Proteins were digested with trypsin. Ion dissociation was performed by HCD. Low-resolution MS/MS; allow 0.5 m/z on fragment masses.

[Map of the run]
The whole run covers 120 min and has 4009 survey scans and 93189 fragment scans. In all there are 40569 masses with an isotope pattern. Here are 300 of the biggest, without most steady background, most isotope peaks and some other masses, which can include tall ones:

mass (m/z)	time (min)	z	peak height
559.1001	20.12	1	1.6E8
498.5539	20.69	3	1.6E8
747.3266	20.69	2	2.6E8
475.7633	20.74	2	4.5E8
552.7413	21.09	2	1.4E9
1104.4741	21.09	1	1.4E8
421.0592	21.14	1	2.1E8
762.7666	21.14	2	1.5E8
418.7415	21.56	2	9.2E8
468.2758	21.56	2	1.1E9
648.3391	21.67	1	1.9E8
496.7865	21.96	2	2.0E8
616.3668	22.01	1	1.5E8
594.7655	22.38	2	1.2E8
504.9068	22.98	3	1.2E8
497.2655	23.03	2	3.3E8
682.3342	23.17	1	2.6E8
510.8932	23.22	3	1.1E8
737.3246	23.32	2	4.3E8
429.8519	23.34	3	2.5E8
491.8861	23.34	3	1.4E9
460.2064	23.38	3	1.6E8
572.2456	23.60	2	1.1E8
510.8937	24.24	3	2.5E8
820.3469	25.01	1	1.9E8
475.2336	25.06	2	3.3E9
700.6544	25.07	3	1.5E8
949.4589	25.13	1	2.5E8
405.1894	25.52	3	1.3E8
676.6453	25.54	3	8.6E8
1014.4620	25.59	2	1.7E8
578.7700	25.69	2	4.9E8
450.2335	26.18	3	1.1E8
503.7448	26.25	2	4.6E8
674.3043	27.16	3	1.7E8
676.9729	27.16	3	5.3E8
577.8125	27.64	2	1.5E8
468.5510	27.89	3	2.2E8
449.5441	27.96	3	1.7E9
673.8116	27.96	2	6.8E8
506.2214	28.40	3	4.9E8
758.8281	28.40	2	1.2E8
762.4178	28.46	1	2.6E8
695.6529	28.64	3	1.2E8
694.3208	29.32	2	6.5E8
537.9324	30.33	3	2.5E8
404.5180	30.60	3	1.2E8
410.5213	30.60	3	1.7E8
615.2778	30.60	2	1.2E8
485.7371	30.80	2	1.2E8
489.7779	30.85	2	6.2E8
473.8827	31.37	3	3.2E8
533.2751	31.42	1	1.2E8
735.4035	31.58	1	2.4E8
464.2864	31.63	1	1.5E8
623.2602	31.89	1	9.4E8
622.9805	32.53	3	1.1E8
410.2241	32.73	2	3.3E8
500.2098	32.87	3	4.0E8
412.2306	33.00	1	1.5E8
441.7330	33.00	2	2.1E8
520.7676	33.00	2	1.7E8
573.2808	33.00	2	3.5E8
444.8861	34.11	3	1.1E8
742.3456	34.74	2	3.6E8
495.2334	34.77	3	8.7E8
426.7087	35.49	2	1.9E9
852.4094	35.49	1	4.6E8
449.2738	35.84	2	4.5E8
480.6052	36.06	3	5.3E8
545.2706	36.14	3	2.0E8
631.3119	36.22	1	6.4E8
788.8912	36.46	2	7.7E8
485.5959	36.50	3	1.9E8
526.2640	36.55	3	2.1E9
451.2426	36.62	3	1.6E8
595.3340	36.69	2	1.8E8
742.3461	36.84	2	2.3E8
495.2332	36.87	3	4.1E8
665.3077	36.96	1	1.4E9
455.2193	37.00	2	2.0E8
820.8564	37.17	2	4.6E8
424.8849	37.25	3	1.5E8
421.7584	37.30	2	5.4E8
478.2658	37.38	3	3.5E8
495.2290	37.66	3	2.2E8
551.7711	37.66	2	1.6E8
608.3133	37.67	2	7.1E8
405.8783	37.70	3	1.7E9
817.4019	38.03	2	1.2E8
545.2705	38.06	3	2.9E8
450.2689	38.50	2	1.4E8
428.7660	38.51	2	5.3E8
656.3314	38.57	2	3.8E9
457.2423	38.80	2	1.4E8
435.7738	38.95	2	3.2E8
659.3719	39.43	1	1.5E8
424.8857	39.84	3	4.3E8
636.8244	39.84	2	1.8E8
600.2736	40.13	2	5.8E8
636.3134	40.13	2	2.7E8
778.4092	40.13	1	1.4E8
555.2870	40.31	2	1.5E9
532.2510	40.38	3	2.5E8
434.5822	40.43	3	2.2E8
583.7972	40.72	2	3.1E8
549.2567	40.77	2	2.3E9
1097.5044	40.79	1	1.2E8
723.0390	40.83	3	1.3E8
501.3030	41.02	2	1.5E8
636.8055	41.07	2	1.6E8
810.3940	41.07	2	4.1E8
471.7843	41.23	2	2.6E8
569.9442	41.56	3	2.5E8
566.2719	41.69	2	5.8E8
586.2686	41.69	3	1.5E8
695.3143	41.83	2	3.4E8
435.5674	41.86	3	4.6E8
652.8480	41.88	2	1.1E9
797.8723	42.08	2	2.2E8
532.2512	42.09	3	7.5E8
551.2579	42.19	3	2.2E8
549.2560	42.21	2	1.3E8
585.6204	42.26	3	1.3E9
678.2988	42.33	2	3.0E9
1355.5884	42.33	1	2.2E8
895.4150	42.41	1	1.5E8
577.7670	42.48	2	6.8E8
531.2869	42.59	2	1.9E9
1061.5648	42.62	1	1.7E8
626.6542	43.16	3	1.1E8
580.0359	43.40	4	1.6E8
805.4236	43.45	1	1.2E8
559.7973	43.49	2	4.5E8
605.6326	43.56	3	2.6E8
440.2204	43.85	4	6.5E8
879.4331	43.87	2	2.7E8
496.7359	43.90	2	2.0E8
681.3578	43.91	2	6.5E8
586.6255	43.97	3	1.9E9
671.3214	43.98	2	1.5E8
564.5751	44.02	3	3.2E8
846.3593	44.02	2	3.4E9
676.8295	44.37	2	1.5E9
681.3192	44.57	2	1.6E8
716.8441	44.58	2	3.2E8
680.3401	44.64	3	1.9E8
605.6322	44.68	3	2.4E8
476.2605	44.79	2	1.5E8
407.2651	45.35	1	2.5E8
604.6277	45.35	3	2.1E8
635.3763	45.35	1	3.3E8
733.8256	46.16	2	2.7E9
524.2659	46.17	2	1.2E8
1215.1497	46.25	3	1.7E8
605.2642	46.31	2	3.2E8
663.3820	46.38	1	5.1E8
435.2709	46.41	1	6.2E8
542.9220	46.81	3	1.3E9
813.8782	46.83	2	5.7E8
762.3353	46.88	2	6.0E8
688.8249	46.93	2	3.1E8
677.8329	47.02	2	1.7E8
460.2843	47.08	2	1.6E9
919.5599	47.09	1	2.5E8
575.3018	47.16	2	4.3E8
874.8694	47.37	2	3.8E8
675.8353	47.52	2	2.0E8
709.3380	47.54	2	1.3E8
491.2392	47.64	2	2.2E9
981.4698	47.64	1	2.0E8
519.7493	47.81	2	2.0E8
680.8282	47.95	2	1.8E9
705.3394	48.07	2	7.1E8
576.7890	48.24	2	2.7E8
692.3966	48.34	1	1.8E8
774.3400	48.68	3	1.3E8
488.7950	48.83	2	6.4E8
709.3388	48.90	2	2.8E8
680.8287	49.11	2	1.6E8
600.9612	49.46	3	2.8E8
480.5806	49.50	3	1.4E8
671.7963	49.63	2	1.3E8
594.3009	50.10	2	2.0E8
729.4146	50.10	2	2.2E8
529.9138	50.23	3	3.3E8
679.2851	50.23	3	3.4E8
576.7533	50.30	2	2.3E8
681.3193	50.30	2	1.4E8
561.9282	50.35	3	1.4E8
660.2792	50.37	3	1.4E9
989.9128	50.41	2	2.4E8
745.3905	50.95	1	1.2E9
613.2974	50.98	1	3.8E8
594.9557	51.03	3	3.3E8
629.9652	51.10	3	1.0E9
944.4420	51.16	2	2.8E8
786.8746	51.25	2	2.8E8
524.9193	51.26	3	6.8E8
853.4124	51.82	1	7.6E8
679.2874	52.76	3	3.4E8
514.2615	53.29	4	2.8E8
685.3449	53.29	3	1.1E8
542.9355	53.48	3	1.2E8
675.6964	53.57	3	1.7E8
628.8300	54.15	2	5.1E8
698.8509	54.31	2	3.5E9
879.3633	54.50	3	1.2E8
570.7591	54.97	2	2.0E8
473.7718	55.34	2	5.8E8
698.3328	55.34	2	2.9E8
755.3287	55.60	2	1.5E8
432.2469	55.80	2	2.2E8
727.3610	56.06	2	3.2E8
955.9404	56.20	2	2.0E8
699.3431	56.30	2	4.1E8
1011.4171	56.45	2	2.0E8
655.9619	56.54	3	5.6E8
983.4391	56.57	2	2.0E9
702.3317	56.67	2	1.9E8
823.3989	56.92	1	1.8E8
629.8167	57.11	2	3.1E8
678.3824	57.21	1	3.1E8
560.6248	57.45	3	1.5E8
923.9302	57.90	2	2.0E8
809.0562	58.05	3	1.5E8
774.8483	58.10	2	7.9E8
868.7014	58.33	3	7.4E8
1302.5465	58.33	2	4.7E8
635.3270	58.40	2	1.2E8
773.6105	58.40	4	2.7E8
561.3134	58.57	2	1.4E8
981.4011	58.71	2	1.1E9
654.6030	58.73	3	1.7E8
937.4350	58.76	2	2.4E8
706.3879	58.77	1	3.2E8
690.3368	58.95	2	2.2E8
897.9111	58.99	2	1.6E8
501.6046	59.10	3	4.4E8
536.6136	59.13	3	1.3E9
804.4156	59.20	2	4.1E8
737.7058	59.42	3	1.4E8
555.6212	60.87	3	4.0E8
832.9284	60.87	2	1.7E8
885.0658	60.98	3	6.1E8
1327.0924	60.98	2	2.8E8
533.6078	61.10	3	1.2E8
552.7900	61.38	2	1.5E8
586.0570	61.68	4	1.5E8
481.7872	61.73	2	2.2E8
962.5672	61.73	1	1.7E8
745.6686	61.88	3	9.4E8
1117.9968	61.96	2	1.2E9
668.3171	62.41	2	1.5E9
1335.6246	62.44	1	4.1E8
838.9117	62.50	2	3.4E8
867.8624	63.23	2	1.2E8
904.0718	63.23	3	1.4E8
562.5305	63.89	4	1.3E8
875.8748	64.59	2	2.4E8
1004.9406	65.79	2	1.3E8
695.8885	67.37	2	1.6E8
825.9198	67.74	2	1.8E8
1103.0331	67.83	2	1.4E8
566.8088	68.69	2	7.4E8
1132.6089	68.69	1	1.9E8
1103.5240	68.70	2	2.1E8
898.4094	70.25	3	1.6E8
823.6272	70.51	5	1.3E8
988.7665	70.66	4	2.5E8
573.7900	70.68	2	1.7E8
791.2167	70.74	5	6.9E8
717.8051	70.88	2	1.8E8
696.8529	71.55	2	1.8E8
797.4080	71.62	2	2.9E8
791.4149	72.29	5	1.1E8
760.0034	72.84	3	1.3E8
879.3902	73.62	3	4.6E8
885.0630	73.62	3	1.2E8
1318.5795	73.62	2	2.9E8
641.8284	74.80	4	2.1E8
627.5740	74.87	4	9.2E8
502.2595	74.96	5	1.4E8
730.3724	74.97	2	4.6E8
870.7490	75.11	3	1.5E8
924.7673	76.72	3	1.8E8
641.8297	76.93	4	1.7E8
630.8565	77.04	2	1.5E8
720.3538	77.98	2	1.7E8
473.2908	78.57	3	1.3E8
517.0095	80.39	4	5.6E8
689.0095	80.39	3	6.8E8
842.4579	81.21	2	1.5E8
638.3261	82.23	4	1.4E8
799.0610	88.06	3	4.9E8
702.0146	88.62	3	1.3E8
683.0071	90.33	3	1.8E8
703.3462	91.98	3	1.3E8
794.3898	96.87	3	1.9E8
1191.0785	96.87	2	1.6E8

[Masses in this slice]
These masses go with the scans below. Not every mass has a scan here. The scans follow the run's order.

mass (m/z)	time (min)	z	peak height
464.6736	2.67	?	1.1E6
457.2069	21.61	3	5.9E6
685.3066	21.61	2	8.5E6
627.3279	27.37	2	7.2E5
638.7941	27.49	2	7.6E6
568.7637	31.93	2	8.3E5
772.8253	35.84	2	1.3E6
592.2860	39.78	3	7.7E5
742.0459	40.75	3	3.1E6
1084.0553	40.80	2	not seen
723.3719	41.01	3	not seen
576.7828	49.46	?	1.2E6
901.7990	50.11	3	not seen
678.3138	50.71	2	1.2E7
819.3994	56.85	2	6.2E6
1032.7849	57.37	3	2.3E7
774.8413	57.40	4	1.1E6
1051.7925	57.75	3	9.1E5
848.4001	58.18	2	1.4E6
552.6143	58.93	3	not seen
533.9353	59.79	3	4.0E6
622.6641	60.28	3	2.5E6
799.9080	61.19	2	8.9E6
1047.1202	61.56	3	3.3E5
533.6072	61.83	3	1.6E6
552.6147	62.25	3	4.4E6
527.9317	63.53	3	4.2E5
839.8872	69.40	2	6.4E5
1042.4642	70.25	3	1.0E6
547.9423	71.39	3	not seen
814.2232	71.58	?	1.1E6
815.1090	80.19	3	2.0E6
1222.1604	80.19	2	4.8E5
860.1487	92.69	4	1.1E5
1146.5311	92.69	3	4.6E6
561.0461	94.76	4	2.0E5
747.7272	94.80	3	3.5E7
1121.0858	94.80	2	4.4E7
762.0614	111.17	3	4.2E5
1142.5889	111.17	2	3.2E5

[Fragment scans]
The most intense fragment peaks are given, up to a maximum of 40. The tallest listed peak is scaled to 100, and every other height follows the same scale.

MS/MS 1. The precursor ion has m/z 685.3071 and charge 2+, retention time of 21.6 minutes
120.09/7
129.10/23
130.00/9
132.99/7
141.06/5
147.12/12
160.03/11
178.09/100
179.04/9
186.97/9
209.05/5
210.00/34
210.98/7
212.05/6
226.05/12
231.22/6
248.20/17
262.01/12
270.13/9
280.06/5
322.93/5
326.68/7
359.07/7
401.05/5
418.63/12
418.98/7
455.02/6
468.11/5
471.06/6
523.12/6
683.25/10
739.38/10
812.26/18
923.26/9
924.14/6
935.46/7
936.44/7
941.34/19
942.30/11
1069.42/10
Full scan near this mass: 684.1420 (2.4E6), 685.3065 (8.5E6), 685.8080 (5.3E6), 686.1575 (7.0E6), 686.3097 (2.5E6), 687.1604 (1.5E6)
Interpretation: ADNKEEC(cam)FQTK (confidence 0.99)
Annotated peaks:
147.12: y1
248.20: y2
523.12: y4
683.25: y5
812.26: y6
941.34: y7
471.06: y7²⁺
1069.42: y8
186.97: b2
129.10: y1-H2O
231.22: y2-NH3
359.07: y3-NH3
923.26: y7-H2O
401.05: a4
120.09: immonium F
924.14: y7-H2O+i
942.30: y7+i

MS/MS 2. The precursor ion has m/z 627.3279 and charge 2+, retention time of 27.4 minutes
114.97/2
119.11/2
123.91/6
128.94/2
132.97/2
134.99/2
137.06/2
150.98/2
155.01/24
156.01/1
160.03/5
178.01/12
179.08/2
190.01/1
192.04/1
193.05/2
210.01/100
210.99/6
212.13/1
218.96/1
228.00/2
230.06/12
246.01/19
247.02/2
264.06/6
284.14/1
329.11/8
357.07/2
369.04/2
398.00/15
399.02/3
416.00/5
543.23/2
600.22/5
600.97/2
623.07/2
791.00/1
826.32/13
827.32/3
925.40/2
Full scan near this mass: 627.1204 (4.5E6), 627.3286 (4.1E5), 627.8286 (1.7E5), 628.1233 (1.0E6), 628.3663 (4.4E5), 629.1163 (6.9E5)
Interpretation: TQVVPEGPGGQGK (confidence 0.90)
Annotated peaks:
543.23: y6
600.22: y7
826.32: y9
925.40: y10
230.06: b2
329.11: b3
827.32: y9+i

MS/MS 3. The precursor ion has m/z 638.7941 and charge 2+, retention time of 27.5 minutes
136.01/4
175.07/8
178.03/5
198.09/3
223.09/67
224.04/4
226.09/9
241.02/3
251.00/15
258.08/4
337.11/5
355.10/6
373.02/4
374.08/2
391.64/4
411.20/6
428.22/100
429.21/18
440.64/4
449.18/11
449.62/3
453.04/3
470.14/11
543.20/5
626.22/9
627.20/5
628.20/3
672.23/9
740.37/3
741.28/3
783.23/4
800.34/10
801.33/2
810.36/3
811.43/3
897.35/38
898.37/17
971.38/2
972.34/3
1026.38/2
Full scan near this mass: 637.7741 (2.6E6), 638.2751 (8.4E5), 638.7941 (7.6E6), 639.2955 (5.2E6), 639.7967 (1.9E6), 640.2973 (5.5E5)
Interpretation: SYEPQEDPGVR (confidence 0.99)
Annotated peaks:
175.07: y1
428.22: y4
543.20: y5
672.23: y6
800.34: y7
897.35: y8
1026.38: y9
251.00: b2
411.20: y4-NH3
783.23: y7-NH3
391.64: y7-H2O²⁺
223.09: a2
449.18: y8²⁺ or a4
136.01: immonium Y
429.21: y4+i
801.33: y7+i
898.37: y8+i

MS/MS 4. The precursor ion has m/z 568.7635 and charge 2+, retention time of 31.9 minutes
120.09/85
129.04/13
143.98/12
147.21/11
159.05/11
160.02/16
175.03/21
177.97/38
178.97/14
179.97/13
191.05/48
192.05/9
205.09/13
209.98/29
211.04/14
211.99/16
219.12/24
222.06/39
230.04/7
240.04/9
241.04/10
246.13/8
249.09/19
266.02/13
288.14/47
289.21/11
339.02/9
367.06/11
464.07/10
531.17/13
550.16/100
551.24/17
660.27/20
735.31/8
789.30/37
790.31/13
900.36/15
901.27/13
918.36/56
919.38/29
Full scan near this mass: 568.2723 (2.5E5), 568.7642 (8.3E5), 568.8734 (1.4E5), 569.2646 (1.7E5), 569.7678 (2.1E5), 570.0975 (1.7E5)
Interpretation: AFEEEQDLR (confidence 0.95)
Annotated peaks:
175.03: y1
288.14: y2
531.17: y4
266.02: y4²⁺
660.27: y5
789.30: y6
918.36: y7
219.12: b2
900.36: y7-H2O
230.04: b4-H2O²⁺
191.05: a2
120.09: immonium F
790.31: y6+i
919.38: y7+i

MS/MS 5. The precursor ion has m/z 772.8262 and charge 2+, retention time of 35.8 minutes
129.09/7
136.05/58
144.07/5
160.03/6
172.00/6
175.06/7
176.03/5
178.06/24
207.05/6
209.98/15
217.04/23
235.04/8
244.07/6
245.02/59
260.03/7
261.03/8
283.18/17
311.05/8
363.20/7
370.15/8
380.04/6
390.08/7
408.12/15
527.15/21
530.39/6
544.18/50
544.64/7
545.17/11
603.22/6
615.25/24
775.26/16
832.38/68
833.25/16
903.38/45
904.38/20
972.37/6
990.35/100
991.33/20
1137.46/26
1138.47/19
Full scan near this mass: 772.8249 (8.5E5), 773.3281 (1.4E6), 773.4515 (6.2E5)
Interpretation: DEYFSAGC(cam)APGSQR (confidence 0.99)
Annotated peaks:
175.06: y1
544.18: y5
615.25: y6
775.26: y7
832.38: y8
903.38: y9
990.35: y10
1137.46: y11
245.02: b2
408.12: b3
972.37: y10-H2O
217.04: a2
380.04: a3
527.15: a4 or y5-NH3
136.05: immonium Y
833.25: y8+i
904.38: y9+i
991.33: y10+i
1138.47: y11+i

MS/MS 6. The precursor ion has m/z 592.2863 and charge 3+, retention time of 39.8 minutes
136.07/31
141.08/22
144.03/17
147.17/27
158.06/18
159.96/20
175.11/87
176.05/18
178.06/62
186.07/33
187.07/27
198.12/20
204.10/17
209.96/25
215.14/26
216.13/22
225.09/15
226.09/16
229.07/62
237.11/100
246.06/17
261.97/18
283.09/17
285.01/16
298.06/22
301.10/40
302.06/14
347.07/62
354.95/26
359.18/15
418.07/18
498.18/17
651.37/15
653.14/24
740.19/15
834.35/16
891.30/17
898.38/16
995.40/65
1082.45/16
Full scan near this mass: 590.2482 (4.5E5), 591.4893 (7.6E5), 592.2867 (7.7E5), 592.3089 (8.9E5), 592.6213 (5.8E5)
Interpretation: TYLDVTSPSC(cam)GHNPVK (confidence 0.98)
Annotated peaks:
147.17: y1
246.06: y2
651.37: y6
898.38: y8
995.40: y9
498.18: y9²⁺
1082.45: y10
237.11: a2
229.07: y4²⁺ or y2-NH3
136.07: immonium Y

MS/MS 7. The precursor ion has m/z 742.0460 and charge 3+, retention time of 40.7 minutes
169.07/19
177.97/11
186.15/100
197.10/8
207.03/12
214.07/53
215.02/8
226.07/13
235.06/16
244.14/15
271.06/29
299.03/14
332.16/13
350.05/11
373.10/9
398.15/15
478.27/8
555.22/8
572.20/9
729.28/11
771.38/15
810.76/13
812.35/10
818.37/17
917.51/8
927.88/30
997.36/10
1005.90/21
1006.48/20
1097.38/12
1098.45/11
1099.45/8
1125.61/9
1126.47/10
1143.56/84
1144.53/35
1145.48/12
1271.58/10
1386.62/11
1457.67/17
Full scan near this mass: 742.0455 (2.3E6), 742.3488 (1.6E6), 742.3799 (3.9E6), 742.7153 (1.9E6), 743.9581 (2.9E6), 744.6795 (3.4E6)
Interpretation: NVGVSFYADKPEVTQEQK(cam)K (confidence 0.50); else NVGVSFYADKPEVTQEQKK(cam) (confidence 0.15); else NVGVSFYADKPEVTQE(cam)QKK (confidence 0.10); else anything else (confidence 0.25)
Positional isomers that this scan does not fully resolve.
Annotated peaks (top candidate):
332.16: y2
818.37: y6
917.51: y7
1143.56: y9
1271.58: y10
1386.62: y11
1457.67: y12
729.28: y12²⁺
810.76: y13²⁺
927.88: y15²⁺
1005.90: y17²⁺
214.07: b2
271.06: b3
1126.47: y9-NH3
197.10: b2-NH3
186.15: a2
572.20: y9²⁺ or y4-NH3
1144.53: y9+i

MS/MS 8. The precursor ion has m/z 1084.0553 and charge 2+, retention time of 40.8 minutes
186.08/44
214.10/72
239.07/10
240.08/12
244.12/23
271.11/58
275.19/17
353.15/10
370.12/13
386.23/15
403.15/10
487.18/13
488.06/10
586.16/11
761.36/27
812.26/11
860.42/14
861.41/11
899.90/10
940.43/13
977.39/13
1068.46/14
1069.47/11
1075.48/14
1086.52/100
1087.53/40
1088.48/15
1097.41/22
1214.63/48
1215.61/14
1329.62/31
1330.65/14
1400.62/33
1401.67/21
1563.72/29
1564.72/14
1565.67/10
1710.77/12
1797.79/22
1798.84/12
Interpretation: NVGVSFYADKPEVTQEQKK (confidence 0.99)
Annotated peaks:
275.19: y2
403.15: y3
761.36: y6
860.42: y7
1086.52: y9
1214.63: y10
1329.62: y11
1400.62: y12
1563.72: y13
1710.77: y14
1797.79: y15
899.90: y15²⁺
977.39: y17²⁺
214.10: b2
271.11: b3
370.12: b4
386.23: y3-NH3
1068.46: y9-H2O
353.15: b4-NH3
586.16: b6-H2O
186.08: a2
1087.53: y9+i
1215.61: y10+i
1330.65: y11+i
1401.67: y12+i
1564.72: y13+i
1798.84: y15+i

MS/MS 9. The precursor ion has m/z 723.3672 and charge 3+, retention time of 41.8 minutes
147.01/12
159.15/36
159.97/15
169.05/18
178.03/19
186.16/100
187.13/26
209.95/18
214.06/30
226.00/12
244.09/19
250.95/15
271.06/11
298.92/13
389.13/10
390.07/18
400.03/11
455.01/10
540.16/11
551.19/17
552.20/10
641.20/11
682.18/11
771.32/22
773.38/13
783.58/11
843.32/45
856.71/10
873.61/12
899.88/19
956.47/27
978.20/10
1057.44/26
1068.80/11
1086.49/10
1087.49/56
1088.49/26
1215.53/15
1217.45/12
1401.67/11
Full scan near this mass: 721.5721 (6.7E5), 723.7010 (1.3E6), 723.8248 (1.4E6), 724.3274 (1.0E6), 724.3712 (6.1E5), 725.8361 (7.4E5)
Interpretation: NVGVSFYADKPEVTQ(deam)EQKK (confidence 0.45); else NVGVSFYADKPEVTQEQ(deam)KK (confidence 0.40); else anything else (confidence 0.15)
Positional isomers that this scan does not fully resolve.
Annotated peaks (top candidate):
147.01: y1
1087.49: y9
1215.53: y10
1401.67: y12
856.71: y14²⁺
899.88: y15²⁺
978.20: y17²⁺
214.06: b2
271.06: b3
843.32: y7-H2O
186.16: a2
1088.49: y9+i

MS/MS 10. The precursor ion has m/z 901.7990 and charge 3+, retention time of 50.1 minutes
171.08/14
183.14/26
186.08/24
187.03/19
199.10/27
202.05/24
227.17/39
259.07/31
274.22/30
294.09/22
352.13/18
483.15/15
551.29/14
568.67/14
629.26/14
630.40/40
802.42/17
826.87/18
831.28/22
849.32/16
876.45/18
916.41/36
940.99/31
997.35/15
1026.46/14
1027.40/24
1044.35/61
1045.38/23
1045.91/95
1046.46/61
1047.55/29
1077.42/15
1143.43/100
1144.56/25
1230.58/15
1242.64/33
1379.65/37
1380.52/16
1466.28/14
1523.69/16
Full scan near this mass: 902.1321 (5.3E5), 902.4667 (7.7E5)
Interpretation: LLSNGQPLTQGAGSHVVQNGDNLEVR (confidence 0.99)
Annotated peaks:
274.22: y2
202.05: y3²⁺
259.07: y4²⁺
630.40: y5
802.42: y7
916.41: y8
1044.35: y9
1143.43: y10
1242.64: y11
1379.65: y12
1523.69: y14
826.87: y16²⁺
551.29: y16³⁺
940.99: y18²⁺
997.35: y19²⁺
1045.91: y20²⁺
227.17: b2
1026.46: y9-H2O
1027.40: y9-NH3
199.10: a2
1230.58: y24-NH3²⁺ or y24-H2O²⁺
1045.38: y9+i
1144.56: y10+i
1380.52: y12+i

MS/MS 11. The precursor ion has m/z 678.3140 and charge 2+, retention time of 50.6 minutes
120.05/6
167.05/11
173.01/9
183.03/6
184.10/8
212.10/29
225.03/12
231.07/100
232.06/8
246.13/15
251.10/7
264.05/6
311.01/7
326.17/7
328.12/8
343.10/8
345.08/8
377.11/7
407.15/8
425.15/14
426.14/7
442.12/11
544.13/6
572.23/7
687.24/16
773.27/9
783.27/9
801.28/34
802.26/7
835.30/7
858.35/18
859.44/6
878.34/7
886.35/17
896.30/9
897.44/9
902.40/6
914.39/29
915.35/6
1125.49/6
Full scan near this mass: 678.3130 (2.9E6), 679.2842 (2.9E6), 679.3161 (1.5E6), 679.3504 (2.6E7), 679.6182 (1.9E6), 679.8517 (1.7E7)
Interpretation: HSTVFDNLPNPD (confidence 0.99)
Annotated peaks:
231.07: y2
345.08: y3
442.12: y4
225.03: b2
326.17: b3
425.15: b4
572.23: b5
687.24: b6
801.28: b7
914.39: b8
1125.49: b10
328.12: y3-NH3
407.15: b4-H2O
783.27: b7-H2O
896.30: b8-H2O
544.13: a5
773.27: a7
886.35: a8
120.05: immonium F
802.26: b7+i
915.35: b8+i

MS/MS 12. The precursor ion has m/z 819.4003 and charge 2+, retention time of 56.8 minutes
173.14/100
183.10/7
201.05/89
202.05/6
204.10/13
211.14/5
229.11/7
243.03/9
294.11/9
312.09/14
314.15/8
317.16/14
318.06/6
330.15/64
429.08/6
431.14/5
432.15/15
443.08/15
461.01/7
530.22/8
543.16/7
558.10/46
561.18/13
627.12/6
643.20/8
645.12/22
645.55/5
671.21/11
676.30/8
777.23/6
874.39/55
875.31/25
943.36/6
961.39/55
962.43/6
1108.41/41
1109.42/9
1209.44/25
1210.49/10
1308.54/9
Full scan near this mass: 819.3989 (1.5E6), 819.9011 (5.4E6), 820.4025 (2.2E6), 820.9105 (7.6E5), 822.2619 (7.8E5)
Interpretation: SLEVTFSPTDEDIGK (confidence 0.99)
Annotated peaks:
204.10: y2
317.16: y3
432.15: y4
561.18: y5
676.30: y6
777.23: y7
874.39: y8
961.39: y9
1108.41: y10
1209.44: y11
1308.54: y12
201.05: b2
330.15: b3
429.08: b4
530.22: b5
962.43: b9
543.16: y5-H2O
943.36: y9-H2O
183.10: b2-H2O
312.09: b3-H2O
173.14: a2
875.31: y8+i
1109.42: y10+i
1210.49: y11+i

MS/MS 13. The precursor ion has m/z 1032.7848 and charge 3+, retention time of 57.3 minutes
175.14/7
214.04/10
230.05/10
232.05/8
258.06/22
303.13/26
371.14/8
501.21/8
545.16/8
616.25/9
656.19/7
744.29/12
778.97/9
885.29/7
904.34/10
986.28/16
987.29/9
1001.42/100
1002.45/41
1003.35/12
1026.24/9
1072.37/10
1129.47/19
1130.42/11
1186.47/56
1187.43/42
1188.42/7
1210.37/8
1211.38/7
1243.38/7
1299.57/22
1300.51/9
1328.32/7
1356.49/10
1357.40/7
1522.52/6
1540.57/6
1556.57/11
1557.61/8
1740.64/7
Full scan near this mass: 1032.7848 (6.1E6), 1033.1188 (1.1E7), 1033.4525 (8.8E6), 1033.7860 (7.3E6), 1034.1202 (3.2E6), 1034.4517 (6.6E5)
Interpretation: SSGVGEC(cam)GDHPC(cam)LPSPC(cam)LGGAPC(cam)QALEAGR (confidence 0.99)
Annotated peaks:
303.13: y3
545.16: y5
616.25: y6
744.29: y7
904.34: y8
1001.42: y9
501.21: y9²⁺
1072.37: y10
1129.47: y11
1186.47: y12
1299.57: y13
1556.57: y15
778.97: y15²⁺
1740.64: y17
1210.37: y23²⁺
986.28: b10
1243.38: b12
1356.49: b13
1540.57: b15
371.14: b5-NH3
1522.52: b15-H2O
214.04: b3-H2O or y2-H2O
232.05: y2 or b3
987.29: b10+i
1002.45: y9+i
1130.42: y11+i
1187.43: y12+i
1300.51: y13+i
1357.40: b13+i
1557.61: y15+i

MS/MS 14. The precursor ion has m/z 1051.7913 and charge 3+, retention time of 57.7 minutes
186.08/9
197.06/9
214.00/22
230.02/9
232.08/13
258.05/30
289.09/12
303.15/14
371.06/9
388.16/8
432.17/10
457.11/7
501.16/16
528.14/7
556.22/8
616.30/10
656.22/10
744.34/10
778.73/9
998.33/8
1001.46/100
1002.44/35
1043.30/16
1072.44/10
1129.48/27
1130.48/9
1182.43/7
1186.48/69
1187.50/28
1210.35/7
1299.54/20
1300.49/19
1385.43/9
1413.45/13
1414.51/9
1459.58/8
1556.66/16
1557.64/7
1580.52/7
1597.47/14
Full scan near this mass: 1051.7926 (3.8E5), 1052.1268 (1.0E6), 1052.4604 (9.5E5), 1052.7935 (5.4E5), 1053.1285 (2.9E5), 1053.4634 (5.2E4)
Relative to scan 13, this peptide measures about 57.02 Da heavier. Recurring here: scan 13's y9²⁺, y10, y11, y12, y13, y15, y15²⁺ and y23²⁺. Shifted by that mass: scan 13's b10 to 1043.30, b13 to 1413.45, b15 to 1597.47.
Interpretation: (cam)-SSGVGEC(cam)GDHPC(cam)LPSPC(cam)LGGAPC(cam)QALEAGR (confidence 0.55); else anything else (confidence 0.45)
Annotated peaks:
303.15: y3
432.17: y4
616.30: y6
744.34: y7
1001.46: y9
501.16: y9²⁺
1072.44: y10
1129.48: y11
1186.48: y12
1299.54: y13
1459.58: y14
1556.66: y15
778.73: y15²⁺
1182.43: y22²⁺
1210.35: y23²⁺
289.09: b3
388.16: b4
1043.30: b10
1413.45: b13
1597.47: b15
528.14: y5-NH3
371.06: b4-NH3
556.22: b6-H2O
1385.43: a13
214.00: b2-H2O or y2-H2O
232.08: y2 or b2
1002.44: y9+i
1130.48: y11+i
1187.50: y12+i
1414.51: b13+i
1557.64: y15+i

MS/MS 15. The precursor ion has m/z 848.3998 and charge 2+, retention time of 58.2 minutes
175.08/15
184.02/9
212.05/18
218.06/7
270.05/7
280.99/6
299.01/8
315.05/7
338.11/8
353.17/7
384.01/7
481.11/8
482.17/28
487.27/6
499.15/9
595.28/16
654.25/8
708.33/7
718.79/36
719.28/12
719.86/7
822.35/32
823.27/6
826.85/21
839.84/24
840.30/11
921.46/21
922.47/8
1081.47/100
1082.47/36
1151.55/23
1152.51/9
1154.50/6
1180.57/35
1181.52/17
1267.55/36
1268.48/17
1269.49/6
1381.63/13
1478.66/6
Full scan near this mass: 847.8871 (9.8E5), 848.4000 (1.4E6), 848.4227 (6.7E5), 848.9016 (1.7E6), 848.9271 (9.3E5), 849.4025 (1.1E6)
Interpretation: C(cam)GPNSVC(cam)VNLLGSYR (confidence 0.99)
Annotated peaks:
175.08: y1
338.11: y2
482.17: y4
595.28: y5
708.33: y6
822.35: y7
921.46: y8
1081.47: y9
1180.57: y10
1267.55: y11
1381.63: y12
1478.66: y13
218.06: b2
315.05: b3
499.15: b5-NH3
840.30: prec-NH3²⁺
823.27: y7+i
922.47: y8+i
1082.47: y9+i
1181.52: y10+i
1268.48: y11+i

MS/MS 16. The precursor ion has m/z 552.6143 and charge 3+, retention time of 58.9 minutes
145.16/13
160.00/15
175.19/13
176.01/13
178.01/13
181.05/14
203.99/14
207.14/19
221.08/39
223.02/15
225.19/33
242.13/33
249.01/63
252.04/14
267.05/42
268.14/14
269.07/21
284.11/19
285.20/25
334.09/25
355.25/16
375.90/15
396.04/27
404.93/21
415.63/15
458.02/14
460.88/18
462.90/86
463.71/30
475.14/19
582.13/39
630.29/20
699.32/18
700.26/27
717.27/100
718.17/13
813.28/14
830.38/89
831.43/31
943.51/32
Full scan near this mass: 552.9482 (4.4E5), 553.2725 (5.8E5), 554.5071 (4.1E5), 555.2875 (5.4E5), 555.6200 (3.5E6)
Interpretation: EHFADLLLSNH(cam)FR (confidence 0.70); else anything else (confidence 0.30)
Annotated peaks:
175.19: y1
630.29: y4
717.27: y5
830.38: y6
415.63: y6²⁺
943.51: y7
267.05: b2
699.32: y5-H2O
700.26: y5-NH3
249.01: b2-H2O
396.04: b3-H2O
582.13: b5-H2O
718.17: y5+i
831.43: y6+i

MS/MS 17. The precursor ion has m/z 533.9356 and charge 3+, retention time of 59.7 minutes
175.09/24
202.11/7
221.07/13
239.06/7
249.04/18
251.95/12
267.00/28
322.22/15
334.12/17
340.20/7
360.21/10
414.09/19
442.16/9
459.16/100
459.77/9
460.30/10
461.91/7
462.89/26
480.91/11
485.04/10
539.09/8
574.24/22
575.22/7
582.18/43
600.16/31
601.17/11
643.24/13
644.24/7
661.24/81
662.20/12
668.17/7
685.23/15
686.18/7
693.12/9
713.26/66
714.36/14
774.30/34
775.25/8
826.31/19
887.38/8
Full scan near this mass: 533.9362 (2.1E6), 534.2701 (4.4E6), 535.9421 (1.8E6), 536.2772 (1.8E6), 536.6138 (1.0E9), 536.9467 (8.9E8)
Interpretation: EHFADLLLSN(deam)HFR (confidence 0.98)
Annotated peaks:
175.09: y1
322.22: y2
459.16: y3
574.24: y4
661.24: y5
774.30: y6
887.38: y7
334.12: y8³⁺
267.00: b2
414.09: b3
600.16: b5
826.31: b7
442.16: y3-NH3
643.24: y5-H2O
249.04: b2-H2O
582.18: b5-H2O
239.06: a2
485.04: b4 or y12-H2O³⁺
713.26: b6 or b12²⁺
575.22: y4+i
601.17: b5+i
662.20: y5+i
775.25: y6+i

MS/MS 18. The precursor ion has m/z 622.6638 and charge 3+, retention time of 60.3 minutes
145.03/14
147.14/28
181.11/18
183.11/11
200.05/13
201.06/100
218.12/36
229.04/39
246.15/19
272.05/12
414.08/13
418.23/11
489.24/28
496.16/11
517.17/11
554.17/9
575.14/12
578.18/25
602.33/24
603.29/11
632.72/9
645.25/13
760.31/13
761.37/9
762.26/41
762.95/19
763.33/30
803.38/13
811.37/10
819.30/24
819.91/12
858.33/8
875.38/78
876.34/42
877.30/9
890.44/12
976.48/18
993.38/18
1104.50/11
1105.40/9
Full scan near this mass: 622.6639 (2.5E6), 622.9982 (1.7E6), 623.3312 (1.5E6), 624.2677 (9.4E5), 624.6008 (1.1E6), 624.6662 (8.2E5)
Interpretation: DLLFRDDTKC(cam)LASIAK (confidence 0.99)
Annotated peaks:
147.14: y1
218.12: y2
418.23: y4
602.33: y6
762.26: y7
890.44: y8
496.16: y9²⁺
554.17: y10²⁺
762.95: y13²⁺
819.30: y14²⁺
229.04: b2
645.25: b5
760.31: b6
875.38: b7
976.48: b8
1104.50: b9
632.72: b10²⁺
200.05: y2-H2O
858.33: b7-NH3
201.06: a2
489.24: y5 or b4
603.29: y6+i
876.34: b7+i
1105.40: b9+i

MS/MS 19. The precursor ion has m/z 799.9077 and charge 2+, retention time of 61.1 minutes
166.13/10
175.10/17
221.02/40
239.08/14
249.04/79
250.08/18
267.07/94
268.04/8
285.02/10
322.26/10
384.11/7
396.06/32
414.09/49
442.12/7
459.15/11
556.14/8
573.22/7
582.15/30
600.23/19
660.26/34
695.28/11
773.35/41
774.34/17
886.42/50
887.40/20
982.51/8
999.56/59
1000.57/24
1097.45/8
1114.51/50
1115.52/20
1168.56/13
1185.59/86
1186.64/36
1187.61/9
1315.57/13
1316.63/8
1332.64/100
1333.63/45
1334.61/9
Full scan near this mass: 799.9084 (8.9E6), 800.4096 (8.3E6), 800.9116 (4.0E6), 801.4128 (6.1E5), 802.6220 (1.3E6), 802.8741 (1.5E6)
Against scan 17, this peptide measures about 0.98 Da lighter. Recurring here: that scan's b2, b3, b5, y1, y2 and y3.
Interpretation: EHFADLLLSNHFR (confidence 0.99)
Annotated peaks:
175.10: y1
322.26: y2
459.15: y3
573.22: y4
660.26: y5
773.35: y6
886.42: y7
999.56: y8
1114.51: y9
1185.59: y10
1332.64: y11
267.07: b2
414.09: b3
600.23: b5
442.12: y3-NH3
556.14: y4-NH3
982.51: y8-NH3
1097.45: y9-NH3
1168.56: y10-NH3
1315.57: y11-NH3
249.04: b2-H2O
396.06: b3-H2O
582.15: b5-H2O
695.28: b6-H2O
239.08: a2
774.34: y6+i
887.40: y7+i
1000.57: y8+i
1115.52: y9+i
1186.64: y10+i
1316.63: y11-NH3+i
1333.63: y11+i

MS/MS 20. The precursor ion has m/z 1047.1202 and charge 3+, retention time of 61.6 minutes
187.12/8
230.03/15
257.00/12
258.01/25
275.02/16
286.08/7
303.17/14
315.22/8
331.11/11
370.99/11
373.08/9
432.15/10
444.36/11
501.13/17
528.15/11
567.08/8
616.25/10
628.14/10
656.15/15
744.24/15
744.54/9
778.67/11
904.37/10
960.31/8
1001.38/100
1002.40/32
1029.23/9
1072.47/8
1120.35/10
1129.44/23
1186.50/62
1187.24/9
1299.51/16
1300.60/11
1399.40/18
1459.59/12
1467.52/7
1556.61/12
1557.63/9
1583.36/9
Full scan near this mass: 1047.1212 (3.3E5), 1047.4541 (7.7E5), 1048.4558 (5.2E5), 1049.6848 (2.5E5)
Against scan 13, the neutral mass is about 43.01 Da heavier. The peaks in common include scan 13's y9, y9²⁺, y10, y11, y12, y13, y15 and y15²⁺. Moved by the same mass: scan 13's b10 to 1029.23, b13 to 1399.40.
Interpretation: (carb)-SSGVGEC(cam)GDHPC(cam)LPSPC(cam)LGGAPC(cam)QALEAGR (confidence 0.80); else anything else (confidence 0.20)
Annotated peaks:
303.17: y3
432.15: y4
616.25: y6
744.24: y7
373.08: y7²⁺
904.37: y8
1001.38: y9
501.13: y9²⁺
1072.47: y10
1129.44: y11
1186.50: y12
1299.51: y13
1459.59: y14
1556.61: y15
778.67: y15²⁺
275.02: b3
1029.23: b10
1399.40: b13
286.08: y3-NH3
528.15: y5-NH3
257.00: b3-H2O
258.01: b3-NH3
1002.40: y9+i
1300.60: y13+i
1557.63: y15+i

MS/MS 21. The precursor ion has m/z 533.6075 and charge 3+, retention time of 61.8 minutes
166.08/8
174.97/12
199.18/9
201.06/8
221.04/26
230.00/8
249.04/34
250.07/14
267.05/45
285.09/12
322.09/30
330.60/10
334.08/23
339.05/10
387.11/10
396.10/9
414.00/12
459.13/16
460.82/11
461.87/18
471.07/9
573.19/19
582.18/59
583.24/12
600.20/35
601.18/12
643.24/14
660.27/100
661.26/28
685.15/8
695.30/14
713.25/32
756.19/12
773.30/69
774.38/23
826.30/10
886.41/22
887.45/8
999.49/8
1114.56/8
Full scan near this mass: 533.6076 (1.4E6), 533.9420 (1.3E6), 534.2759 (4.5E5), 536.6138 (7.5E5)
Same neutral mass as scan 19, at another charge. The peaks in common include that scan's y2, y3, y4, y5, y6, y7, y8 and y9.
Interpretation: EHFADLLLSNHFR (confidence 0.99)
Annotated peaks:
174.97: y1
322.09: y2
459.13: y3
230.00: y3²⁺
573.19: y4
660.27: y5
330.60: y5²⁺
773.30: y6
387.11: y6²⁺
886.41: y7
999.49: y8
334.08: y8³⁺
1114.56: y9
267.05: b2
414.00: b3
600.20: b5
713.25: b6
826.30: b7
643.24: y5-NH3
249.04: b2-H2O
582.18: b5-H2O
396.10: b3-H2O or y10³⁺
583.24: b5-H2O+i
601.18: b5+i
661.26: y5+i
774.38: y6+i
887.45: y7+i

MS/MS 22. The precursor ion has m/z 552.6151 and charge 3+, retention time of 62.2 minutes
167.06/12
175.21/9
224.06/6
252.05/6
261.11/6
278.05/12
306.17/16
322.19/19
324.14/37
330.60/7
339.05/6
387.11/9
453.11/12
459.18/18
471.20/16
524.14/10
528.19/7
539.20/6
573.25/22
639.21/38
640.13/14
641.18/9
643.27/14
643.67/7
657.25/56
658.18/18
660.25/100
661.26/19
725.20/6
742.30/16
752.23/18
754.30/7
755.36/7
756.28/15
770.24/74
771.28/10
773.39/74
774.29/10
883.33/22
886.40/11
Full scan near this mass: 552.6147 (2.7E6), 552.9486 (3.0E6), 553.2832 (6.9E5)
Against scan 19, the neutral mass is about 57.02 Da heavier. Shared peaks include scan 19's y1, y2, y3, y4, y5, y6 and y7. Shifted by that mass: scan 19's b2 to 324.14, b3 to 471.20, b5 to 657.25.
Interpretation: (cam)-EHFADLLLSNHFR (confidence 0.65); else EH(cam)FADLLLSNHFR (confidence 0.10); else anything else (confidence 0.25)
Positional isomers that this scan does not fully resolve.
Annotated peaks (top candidate):
175.21: y1
322.19: y2
459.18: y3
573.25: y4
660.25: y5
330.60: y5²⁺
773.39: y6
387.11: y6²⁺
886.40: y7
324.14: b2
471.20: b3
657.25: b5
770.24: b6
883.33: b7
643.27: y5-NH3
306.17: b2-H2O
453.11: b3-H2O
524.14: b4-H2O
639.21: b5-H2O
640.13: b5-H2O+i
658.18: b5+i
661.26: y5+i
771.28: b6+i
774.29: y6+i

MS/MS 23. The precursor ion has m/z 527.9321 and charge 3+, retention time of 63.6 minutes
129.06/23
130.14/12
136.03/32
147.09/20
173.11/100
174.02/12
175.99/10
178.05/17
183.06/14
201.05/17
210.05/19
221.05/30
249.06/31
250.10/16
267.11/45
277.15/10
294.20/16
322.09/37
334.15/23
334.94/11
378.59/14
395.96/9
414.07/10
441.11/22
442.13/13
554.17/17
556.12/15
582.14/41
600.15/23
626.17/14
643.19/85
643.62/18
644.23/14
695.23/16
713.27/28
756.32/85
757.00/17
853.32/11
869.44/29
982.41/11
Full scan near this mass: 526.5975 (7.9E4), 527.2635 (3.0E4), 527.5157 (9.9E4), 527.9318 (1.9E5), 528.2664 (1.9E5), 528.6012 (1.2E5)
Relative to scan 21, the neutral mass is about 17.03 Da lighter. Recurring here: scan 21's b2, b5, b6 and y2. Shifted by that mass, divided by the ion's charge: scan 21's y4 to 556.12, y5 to 643.19, y6 to 756.32, y6²⁺ to 378.59, y7 to 869.44.
Interpretation: EHFADLLLSN(-nh3)HFR (confidence 0.55); else anything else (confidence 0.45)
Annotated peaks:
322.09: y2
556.12: y4
643.19: y5
756.32: y6
378.59: y6²⁺
869.44: y7
982.41: y8
267.11: b2
600.15: b5
713.27: b6
441.11: y3-H2O
626.17: y5-NH3
249.06: b2-H2O
582.14: b5-H2O
414.07: b3 or b7²⁺
695.23: b6-H2O or b12-H2O²⁺

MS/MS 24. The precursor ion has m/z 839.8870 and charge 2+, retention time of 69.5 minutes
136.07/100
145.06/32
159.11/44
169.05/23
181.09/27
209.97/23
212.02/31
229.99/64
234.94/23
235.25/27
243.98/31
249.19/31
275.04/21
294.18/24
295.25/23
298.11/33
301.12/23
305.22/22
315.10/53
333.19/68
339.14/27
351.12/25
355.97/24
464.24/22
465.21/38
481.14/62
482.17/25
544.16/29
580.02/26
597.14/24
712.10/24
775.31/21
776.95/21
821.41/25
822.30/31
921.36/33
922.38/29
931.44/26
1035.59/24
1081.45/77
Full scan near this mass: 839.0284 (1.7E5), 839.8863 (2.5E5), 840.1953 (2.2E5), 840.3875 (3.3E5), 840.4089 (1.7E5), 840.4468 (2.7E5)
Interpretation: C(cam)GPN(-nh3)SVC(cam)VNLLGSYR (confidence 0.35); else anything else (confidence 0.65)
Annotated peaks:
822.30: y7
921.36: y8
1081.45: y9
315.10: b3
464.24: y4-H2O
481.14: b5-H2O
580.02: b6-H2O
136.07: immonium Y

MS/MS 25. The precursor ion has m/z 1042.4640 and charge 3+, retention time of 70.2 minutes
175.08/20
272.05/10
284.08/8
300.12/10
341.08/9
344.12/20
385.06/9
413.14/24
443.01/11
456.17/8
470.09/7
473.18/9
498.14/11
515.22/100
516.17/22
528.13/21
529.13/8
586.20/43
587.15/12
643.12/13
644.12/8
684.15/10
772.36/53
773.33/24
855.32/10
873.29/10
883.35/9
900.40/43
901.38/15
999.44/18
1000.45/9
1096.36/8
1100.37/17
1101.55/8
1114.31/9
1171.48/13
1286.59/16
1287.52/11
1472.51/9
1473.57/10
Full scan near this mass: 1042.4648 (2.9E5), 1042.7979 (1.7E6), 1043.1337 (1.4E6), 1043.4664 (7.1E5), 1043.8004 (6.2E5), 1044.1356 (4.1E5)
Interpretation: C(pyrocam)GVLDDETQLAGGAGPEGEDATVQWAPQDR (confidence 0.70); else anything else (confidence 0.30)
Annotated peaks:
175.08: y1
515.22: y4
586.20: y5
772.36: y6
900.40: y7
999.44: y8
1100.37: y9
1171.48: y10
1286.59: y11
1472.51: y13
300.12: b3
413.14: b4
528.13: b5
643.12: b6
873.29: b8
1114.31: b10
498.14: y4-NH3
883.35: y7-NH3
855.32: b8-H2O
1096.36: b10-H2O
272.05: a3 or y2-H2O
516.17: y4+i
529.13: b5+i
587.15: y5+i
773.33: y6+i
901.38: y7+i
1000.45: y8+i
1101.55: y9+i
1287.52: y11+i
1473.57: y13+i

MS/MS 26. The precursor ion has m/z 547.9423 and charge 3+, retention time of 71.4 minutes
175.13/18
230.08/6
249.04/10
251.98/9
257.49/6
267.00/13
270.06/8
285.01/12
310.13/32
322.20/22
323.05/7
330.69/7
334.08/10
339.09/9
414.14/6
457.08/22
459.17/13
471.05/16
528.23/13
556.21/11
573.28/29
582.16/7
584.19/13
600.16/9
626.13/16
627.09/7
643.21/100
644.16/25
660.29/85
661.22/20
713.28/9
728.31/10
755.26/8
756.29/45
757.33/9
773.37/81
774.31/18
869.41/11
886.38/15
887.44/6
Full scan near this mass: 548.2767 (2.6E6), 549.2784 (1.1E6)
Interpretation: unknown

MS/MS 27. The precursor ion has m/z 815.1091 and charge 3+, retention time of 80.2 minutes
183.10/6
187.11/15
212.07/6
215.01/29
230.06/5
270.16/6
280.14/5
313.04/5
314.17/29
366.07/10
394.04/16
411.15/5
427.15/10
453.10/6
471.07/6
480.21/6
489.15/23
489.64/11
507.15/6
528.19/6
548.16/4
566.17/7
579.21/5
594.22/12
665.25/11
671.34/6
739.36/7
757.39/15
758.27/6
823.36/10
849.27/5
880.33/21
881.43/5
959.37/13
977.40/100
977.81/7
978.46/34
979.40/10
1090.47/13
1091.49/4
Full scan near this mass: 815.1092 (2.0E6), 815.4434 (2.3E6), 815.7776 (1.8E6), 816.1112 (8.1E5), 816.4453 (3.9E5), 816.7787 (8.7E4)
Interpretation: DVVLTQTPLSLSVIPGGTASISC(cam)K (confidence 0.99)
Annotated peaks:
394.04: y3
507.15: y4
594.22: y5
665.25: y6
823.36: y8
880.33: y9
977.40: y10
489.64: y10²⁺
1090.47: y11
215.01: b2
314.17: b3
427.15: b4
528.19: b5
757.39: b7
959.37: y10-H2O
187.11: a2
758.27: b7+i
881.43: y9+i
1091.49: y11+i

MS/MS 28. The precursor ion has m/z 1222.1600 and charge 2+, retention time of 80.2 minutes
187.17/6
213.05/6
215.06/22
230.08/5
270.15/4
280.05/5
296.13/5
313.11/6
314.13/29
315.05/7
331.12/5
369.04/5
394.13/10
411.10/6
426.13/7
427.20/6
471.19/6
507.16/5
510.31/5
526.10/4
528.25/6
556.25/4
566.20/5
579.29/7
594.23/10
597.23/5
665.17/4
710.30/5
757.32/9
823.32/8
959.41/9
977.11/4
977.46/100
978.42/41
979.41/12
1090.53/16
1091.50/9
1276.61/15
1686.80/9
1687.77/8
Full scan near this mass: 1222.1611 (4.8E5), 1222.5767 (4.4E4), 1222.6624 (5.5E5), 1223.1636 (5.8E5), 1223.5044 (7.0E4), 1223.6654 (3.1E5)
The same neutral mass as scan 27, at another charge and at about the same time. The peaks in common include scan 27's b7, y3, y4, y5, y6, y8, y10 and y11.
Interpretation: DVVLTQTPLSLSVIPGGTASISC(cam)K (confidence 0.99)
Annotated peaks:
394.13: y3
507.16: y4
594.23: y5
665.17: y6
823.32: y8
977.46: y10
1090.53: y11
1276.61: y13
1686.80: y17
215.06: b2
314.13: b3
427.20: b4
528.25: b5
757.32: b7
959.41: y10-H2O
296.13: b3-H2O
510.31: b5-H2O
187.17: a2
978.42: y10+i
1091.50: y11+i
1687.77: y17+i

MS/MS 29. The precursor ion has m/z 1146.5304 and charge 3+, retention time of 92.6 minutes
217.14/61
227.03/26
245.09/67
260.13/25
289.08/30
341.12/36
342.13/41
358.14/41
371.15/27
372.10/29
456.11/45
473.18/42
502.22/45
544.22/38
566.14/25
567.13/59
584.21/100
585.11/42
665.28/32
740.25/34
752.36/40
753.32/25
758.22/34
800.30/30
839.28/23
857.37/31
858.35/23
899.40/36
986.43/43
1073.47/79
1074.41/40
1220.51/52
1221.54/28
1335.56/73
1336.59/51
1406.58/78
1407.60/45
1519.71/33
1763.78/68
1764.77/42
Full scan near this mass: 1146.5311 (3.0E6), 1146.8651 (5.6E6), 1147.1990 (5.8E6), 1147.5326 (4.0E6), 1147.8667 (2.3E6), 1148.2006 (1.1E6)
Interpretation: EGSLC(cam)QTVSEPEDNQPFLADFSSFSYLELK (confidence 0.90)
Annotated peaks:
260.13: y2
502.22: y4
665.28: y5
752.36: y6
899.40: y7
986.43: y8
1073.47: y9
1220.51: y10
1335.56: y11
1406.58: y12
1519.71: y13
1763.78: y15
371.15: y3-H2O
372.10: y3-NH3
758.22: b7-H2O
1074.41: y9+i
1221.54: y10+i
1336.59: y11+i
1407.60: y12+i
1764.77: y15+i

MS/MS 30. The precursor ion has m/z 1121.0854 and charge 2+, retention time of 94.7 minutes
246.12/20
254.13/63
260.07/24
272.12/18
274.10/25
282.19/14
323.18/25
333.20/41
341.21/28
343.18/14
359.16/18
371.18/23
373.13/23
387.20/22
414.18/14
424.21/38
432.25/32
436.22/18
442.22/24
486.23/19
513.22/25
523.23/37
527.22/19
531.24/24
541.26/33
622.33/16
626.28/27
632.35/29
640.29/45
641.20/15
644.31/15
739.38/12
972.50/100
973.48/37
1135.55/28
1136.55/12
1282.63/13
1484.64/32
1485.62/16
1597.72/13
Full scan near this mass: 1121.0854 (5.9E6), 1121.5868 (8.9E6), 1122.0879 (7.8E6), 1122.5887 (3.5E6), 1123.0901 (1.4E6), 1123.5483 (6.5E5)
Interpretation: ATVVC(cam)LISDFYPGSVTVVWK (confidence 0.99)
Annotated peaks:
333.20: y2
432.25: y3
632.35: y5
972.50: y9
1135.55: y10
1282.63: y11
1484.64: y13
1597.72: y14
272.12: b3
371.18: b4
644.31: b6
414.18: y3-H2O
254.13: b3-H2O
513.22: b5-H2O
626.28: b6-H2O
739.38: b7-H2O
343.18: a4
531.24: b5 or y4
973.48: y9+i
1136.55: y10+i
1485.62: y13+i

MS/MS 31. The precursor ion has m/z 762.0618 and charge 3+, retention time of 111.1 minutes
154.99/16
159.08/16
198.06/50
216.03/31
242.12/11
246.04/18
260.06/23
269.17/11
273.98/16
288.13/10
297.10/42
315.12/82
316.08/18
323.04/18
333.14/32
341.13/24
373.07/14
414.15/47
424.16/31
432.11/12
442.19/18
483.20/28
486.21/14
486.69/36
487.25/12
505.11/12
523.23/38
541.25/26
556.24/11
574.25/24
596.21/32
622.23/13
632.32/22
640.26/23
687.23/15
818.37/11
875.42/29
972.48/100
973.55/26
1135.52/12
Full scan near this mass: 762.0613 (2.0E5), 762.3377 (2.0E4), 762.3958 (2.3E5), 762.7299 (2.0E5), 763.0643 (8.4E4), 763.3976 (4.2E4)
Against scan 30, this peptide measures about 43.01 Da heavier. Recurring here: that scan's y2, y3, y5, y9 and y10. Shifted by that mass: that scan's b3 to 315.12, b4 to 414.15, b6 to 687.23.
Interpretation: (carb)-ATVVC(cam)LISDFYPGSVTVVWK (confidence 0.90)
Annotated peaks:
333.14: y2
432.11: y3
632.32: y5
818.37: y7
875.42: y8
972.48: y9
486.69: y9²⁺
1135.52: y10
216.03: b2
315.12: b3
414.15: b4
574.25: b5
687.23: b6
198.06: b2-H2O
297.10: b3-H2O
556.24: b5-H2O
159.08: immonium W
973.55: y9+i

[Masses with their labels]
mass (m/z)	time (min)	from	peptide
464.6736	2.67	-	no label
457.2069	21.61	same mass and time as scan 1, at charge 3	ADNKEEC(cam)FQTK
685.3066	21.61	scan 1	ADNKEEC(cam)FQTK
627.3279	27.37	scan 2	TQVVPEGPGGQGK
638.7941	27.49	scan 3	SYEPQEDPGVR
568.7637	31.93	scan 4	AFEEEQDLR
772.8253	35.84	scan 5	DEYFSAGC(cam)APGSQR
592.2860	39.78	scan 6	TYLDVTSPSC(cam)GHNPVK
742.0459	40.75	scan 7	NVGVSFYADKPEVTQEQK(cam)K (only a guess)
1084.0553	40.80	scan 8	NVGVSFYADKPEVTQEQKK
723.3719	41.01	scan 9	NVGVSFYADKPEVTQ(deam)EQKK (site uncertain)
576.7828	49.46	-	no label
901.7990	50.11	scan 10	LLSNGQPLTQGAGSHVVQNGDNLEVR
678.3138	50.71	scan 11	HSTVFDNLPNPD
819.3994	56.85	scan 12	SLEVTFSPTDEDIGK
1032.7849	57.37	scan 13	SSGVGEC(cam)GDHPC(cam)LPSPC(cam)LGGAPC(cam)QALEAGR
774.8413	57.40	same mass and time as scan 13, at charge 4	SSGVGEC(cam)GDHPC(cam)LPSPC(cam)LGGAPC(cam)QALEAGR
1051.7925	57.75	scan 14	(cam)-SSGVGEC(cam)GDHPC(cam)LPSPC(cam)LGGAPC(cam)QALEAGR (uncertain)
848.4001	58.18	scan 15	C(cam)GPNSVC(cam)VNLLGSYR
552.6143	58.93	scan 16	EHFADLLLSNH(cam)FR (uncertain)
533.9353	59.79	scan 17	EHFADLLLSN(deam)HFR
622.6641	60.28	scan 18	DLLFRDDTKC(cam)LASIAK
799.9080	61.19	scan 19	EHFADLLLSNHFR
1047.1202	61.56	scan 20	(carb)-SSGVGEC(cam)GDHPC(cam)LPSPC(cam)LGGAPC(cam)QALEAGR (uncertain)
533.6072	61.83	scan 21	EHFADLLLSNHFR
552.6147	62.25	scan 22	(cam)-EHFADLLLSNHFR (uncertain)
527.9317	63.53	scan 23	EHFADLLLSN(-nh3)HFR (uncertain)
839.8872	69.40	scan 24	C(cam)GPN(-nh3)SVC(cam)VNLLGSYR (only a guess)
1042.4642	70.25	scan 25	C(pyrocam)GVLDDETQLAGGAGPEGEDATVQWAPQDR (uncertain)
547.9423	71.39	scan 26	no label
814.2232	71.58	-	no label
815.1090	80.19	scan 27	DVVLTQTPLSLSVIPGGTASISC(cam)K
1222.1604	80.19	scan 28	DVVLTQTPLSLSVIPGGTASISC(cam)K
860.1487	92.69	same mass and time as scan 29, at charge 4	EGSLC(cam)QTVSEPEDNQPFLADFSSFSYLELK
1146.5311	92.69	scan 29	EGSLC(cam)QTVSEPEDNQPFLADFSSFSYLELK
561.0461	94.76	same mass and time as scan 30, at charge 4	ATVVC(cam)LISDFYPGSVTVVWK
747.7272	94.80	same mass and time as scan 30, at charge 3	ATVVC(cam)LISDFYPGSVTVVWK
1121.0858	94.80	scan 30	ATVVC(cam)LISDFYPGSVTVVWK
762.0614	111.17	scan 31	(carb)-ATVVC(cam)LISDFYPGSVTVVWK
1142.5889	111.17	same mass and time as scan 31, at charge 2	(carb)-ATVVC(cam)LISDFYPGSVTVVWK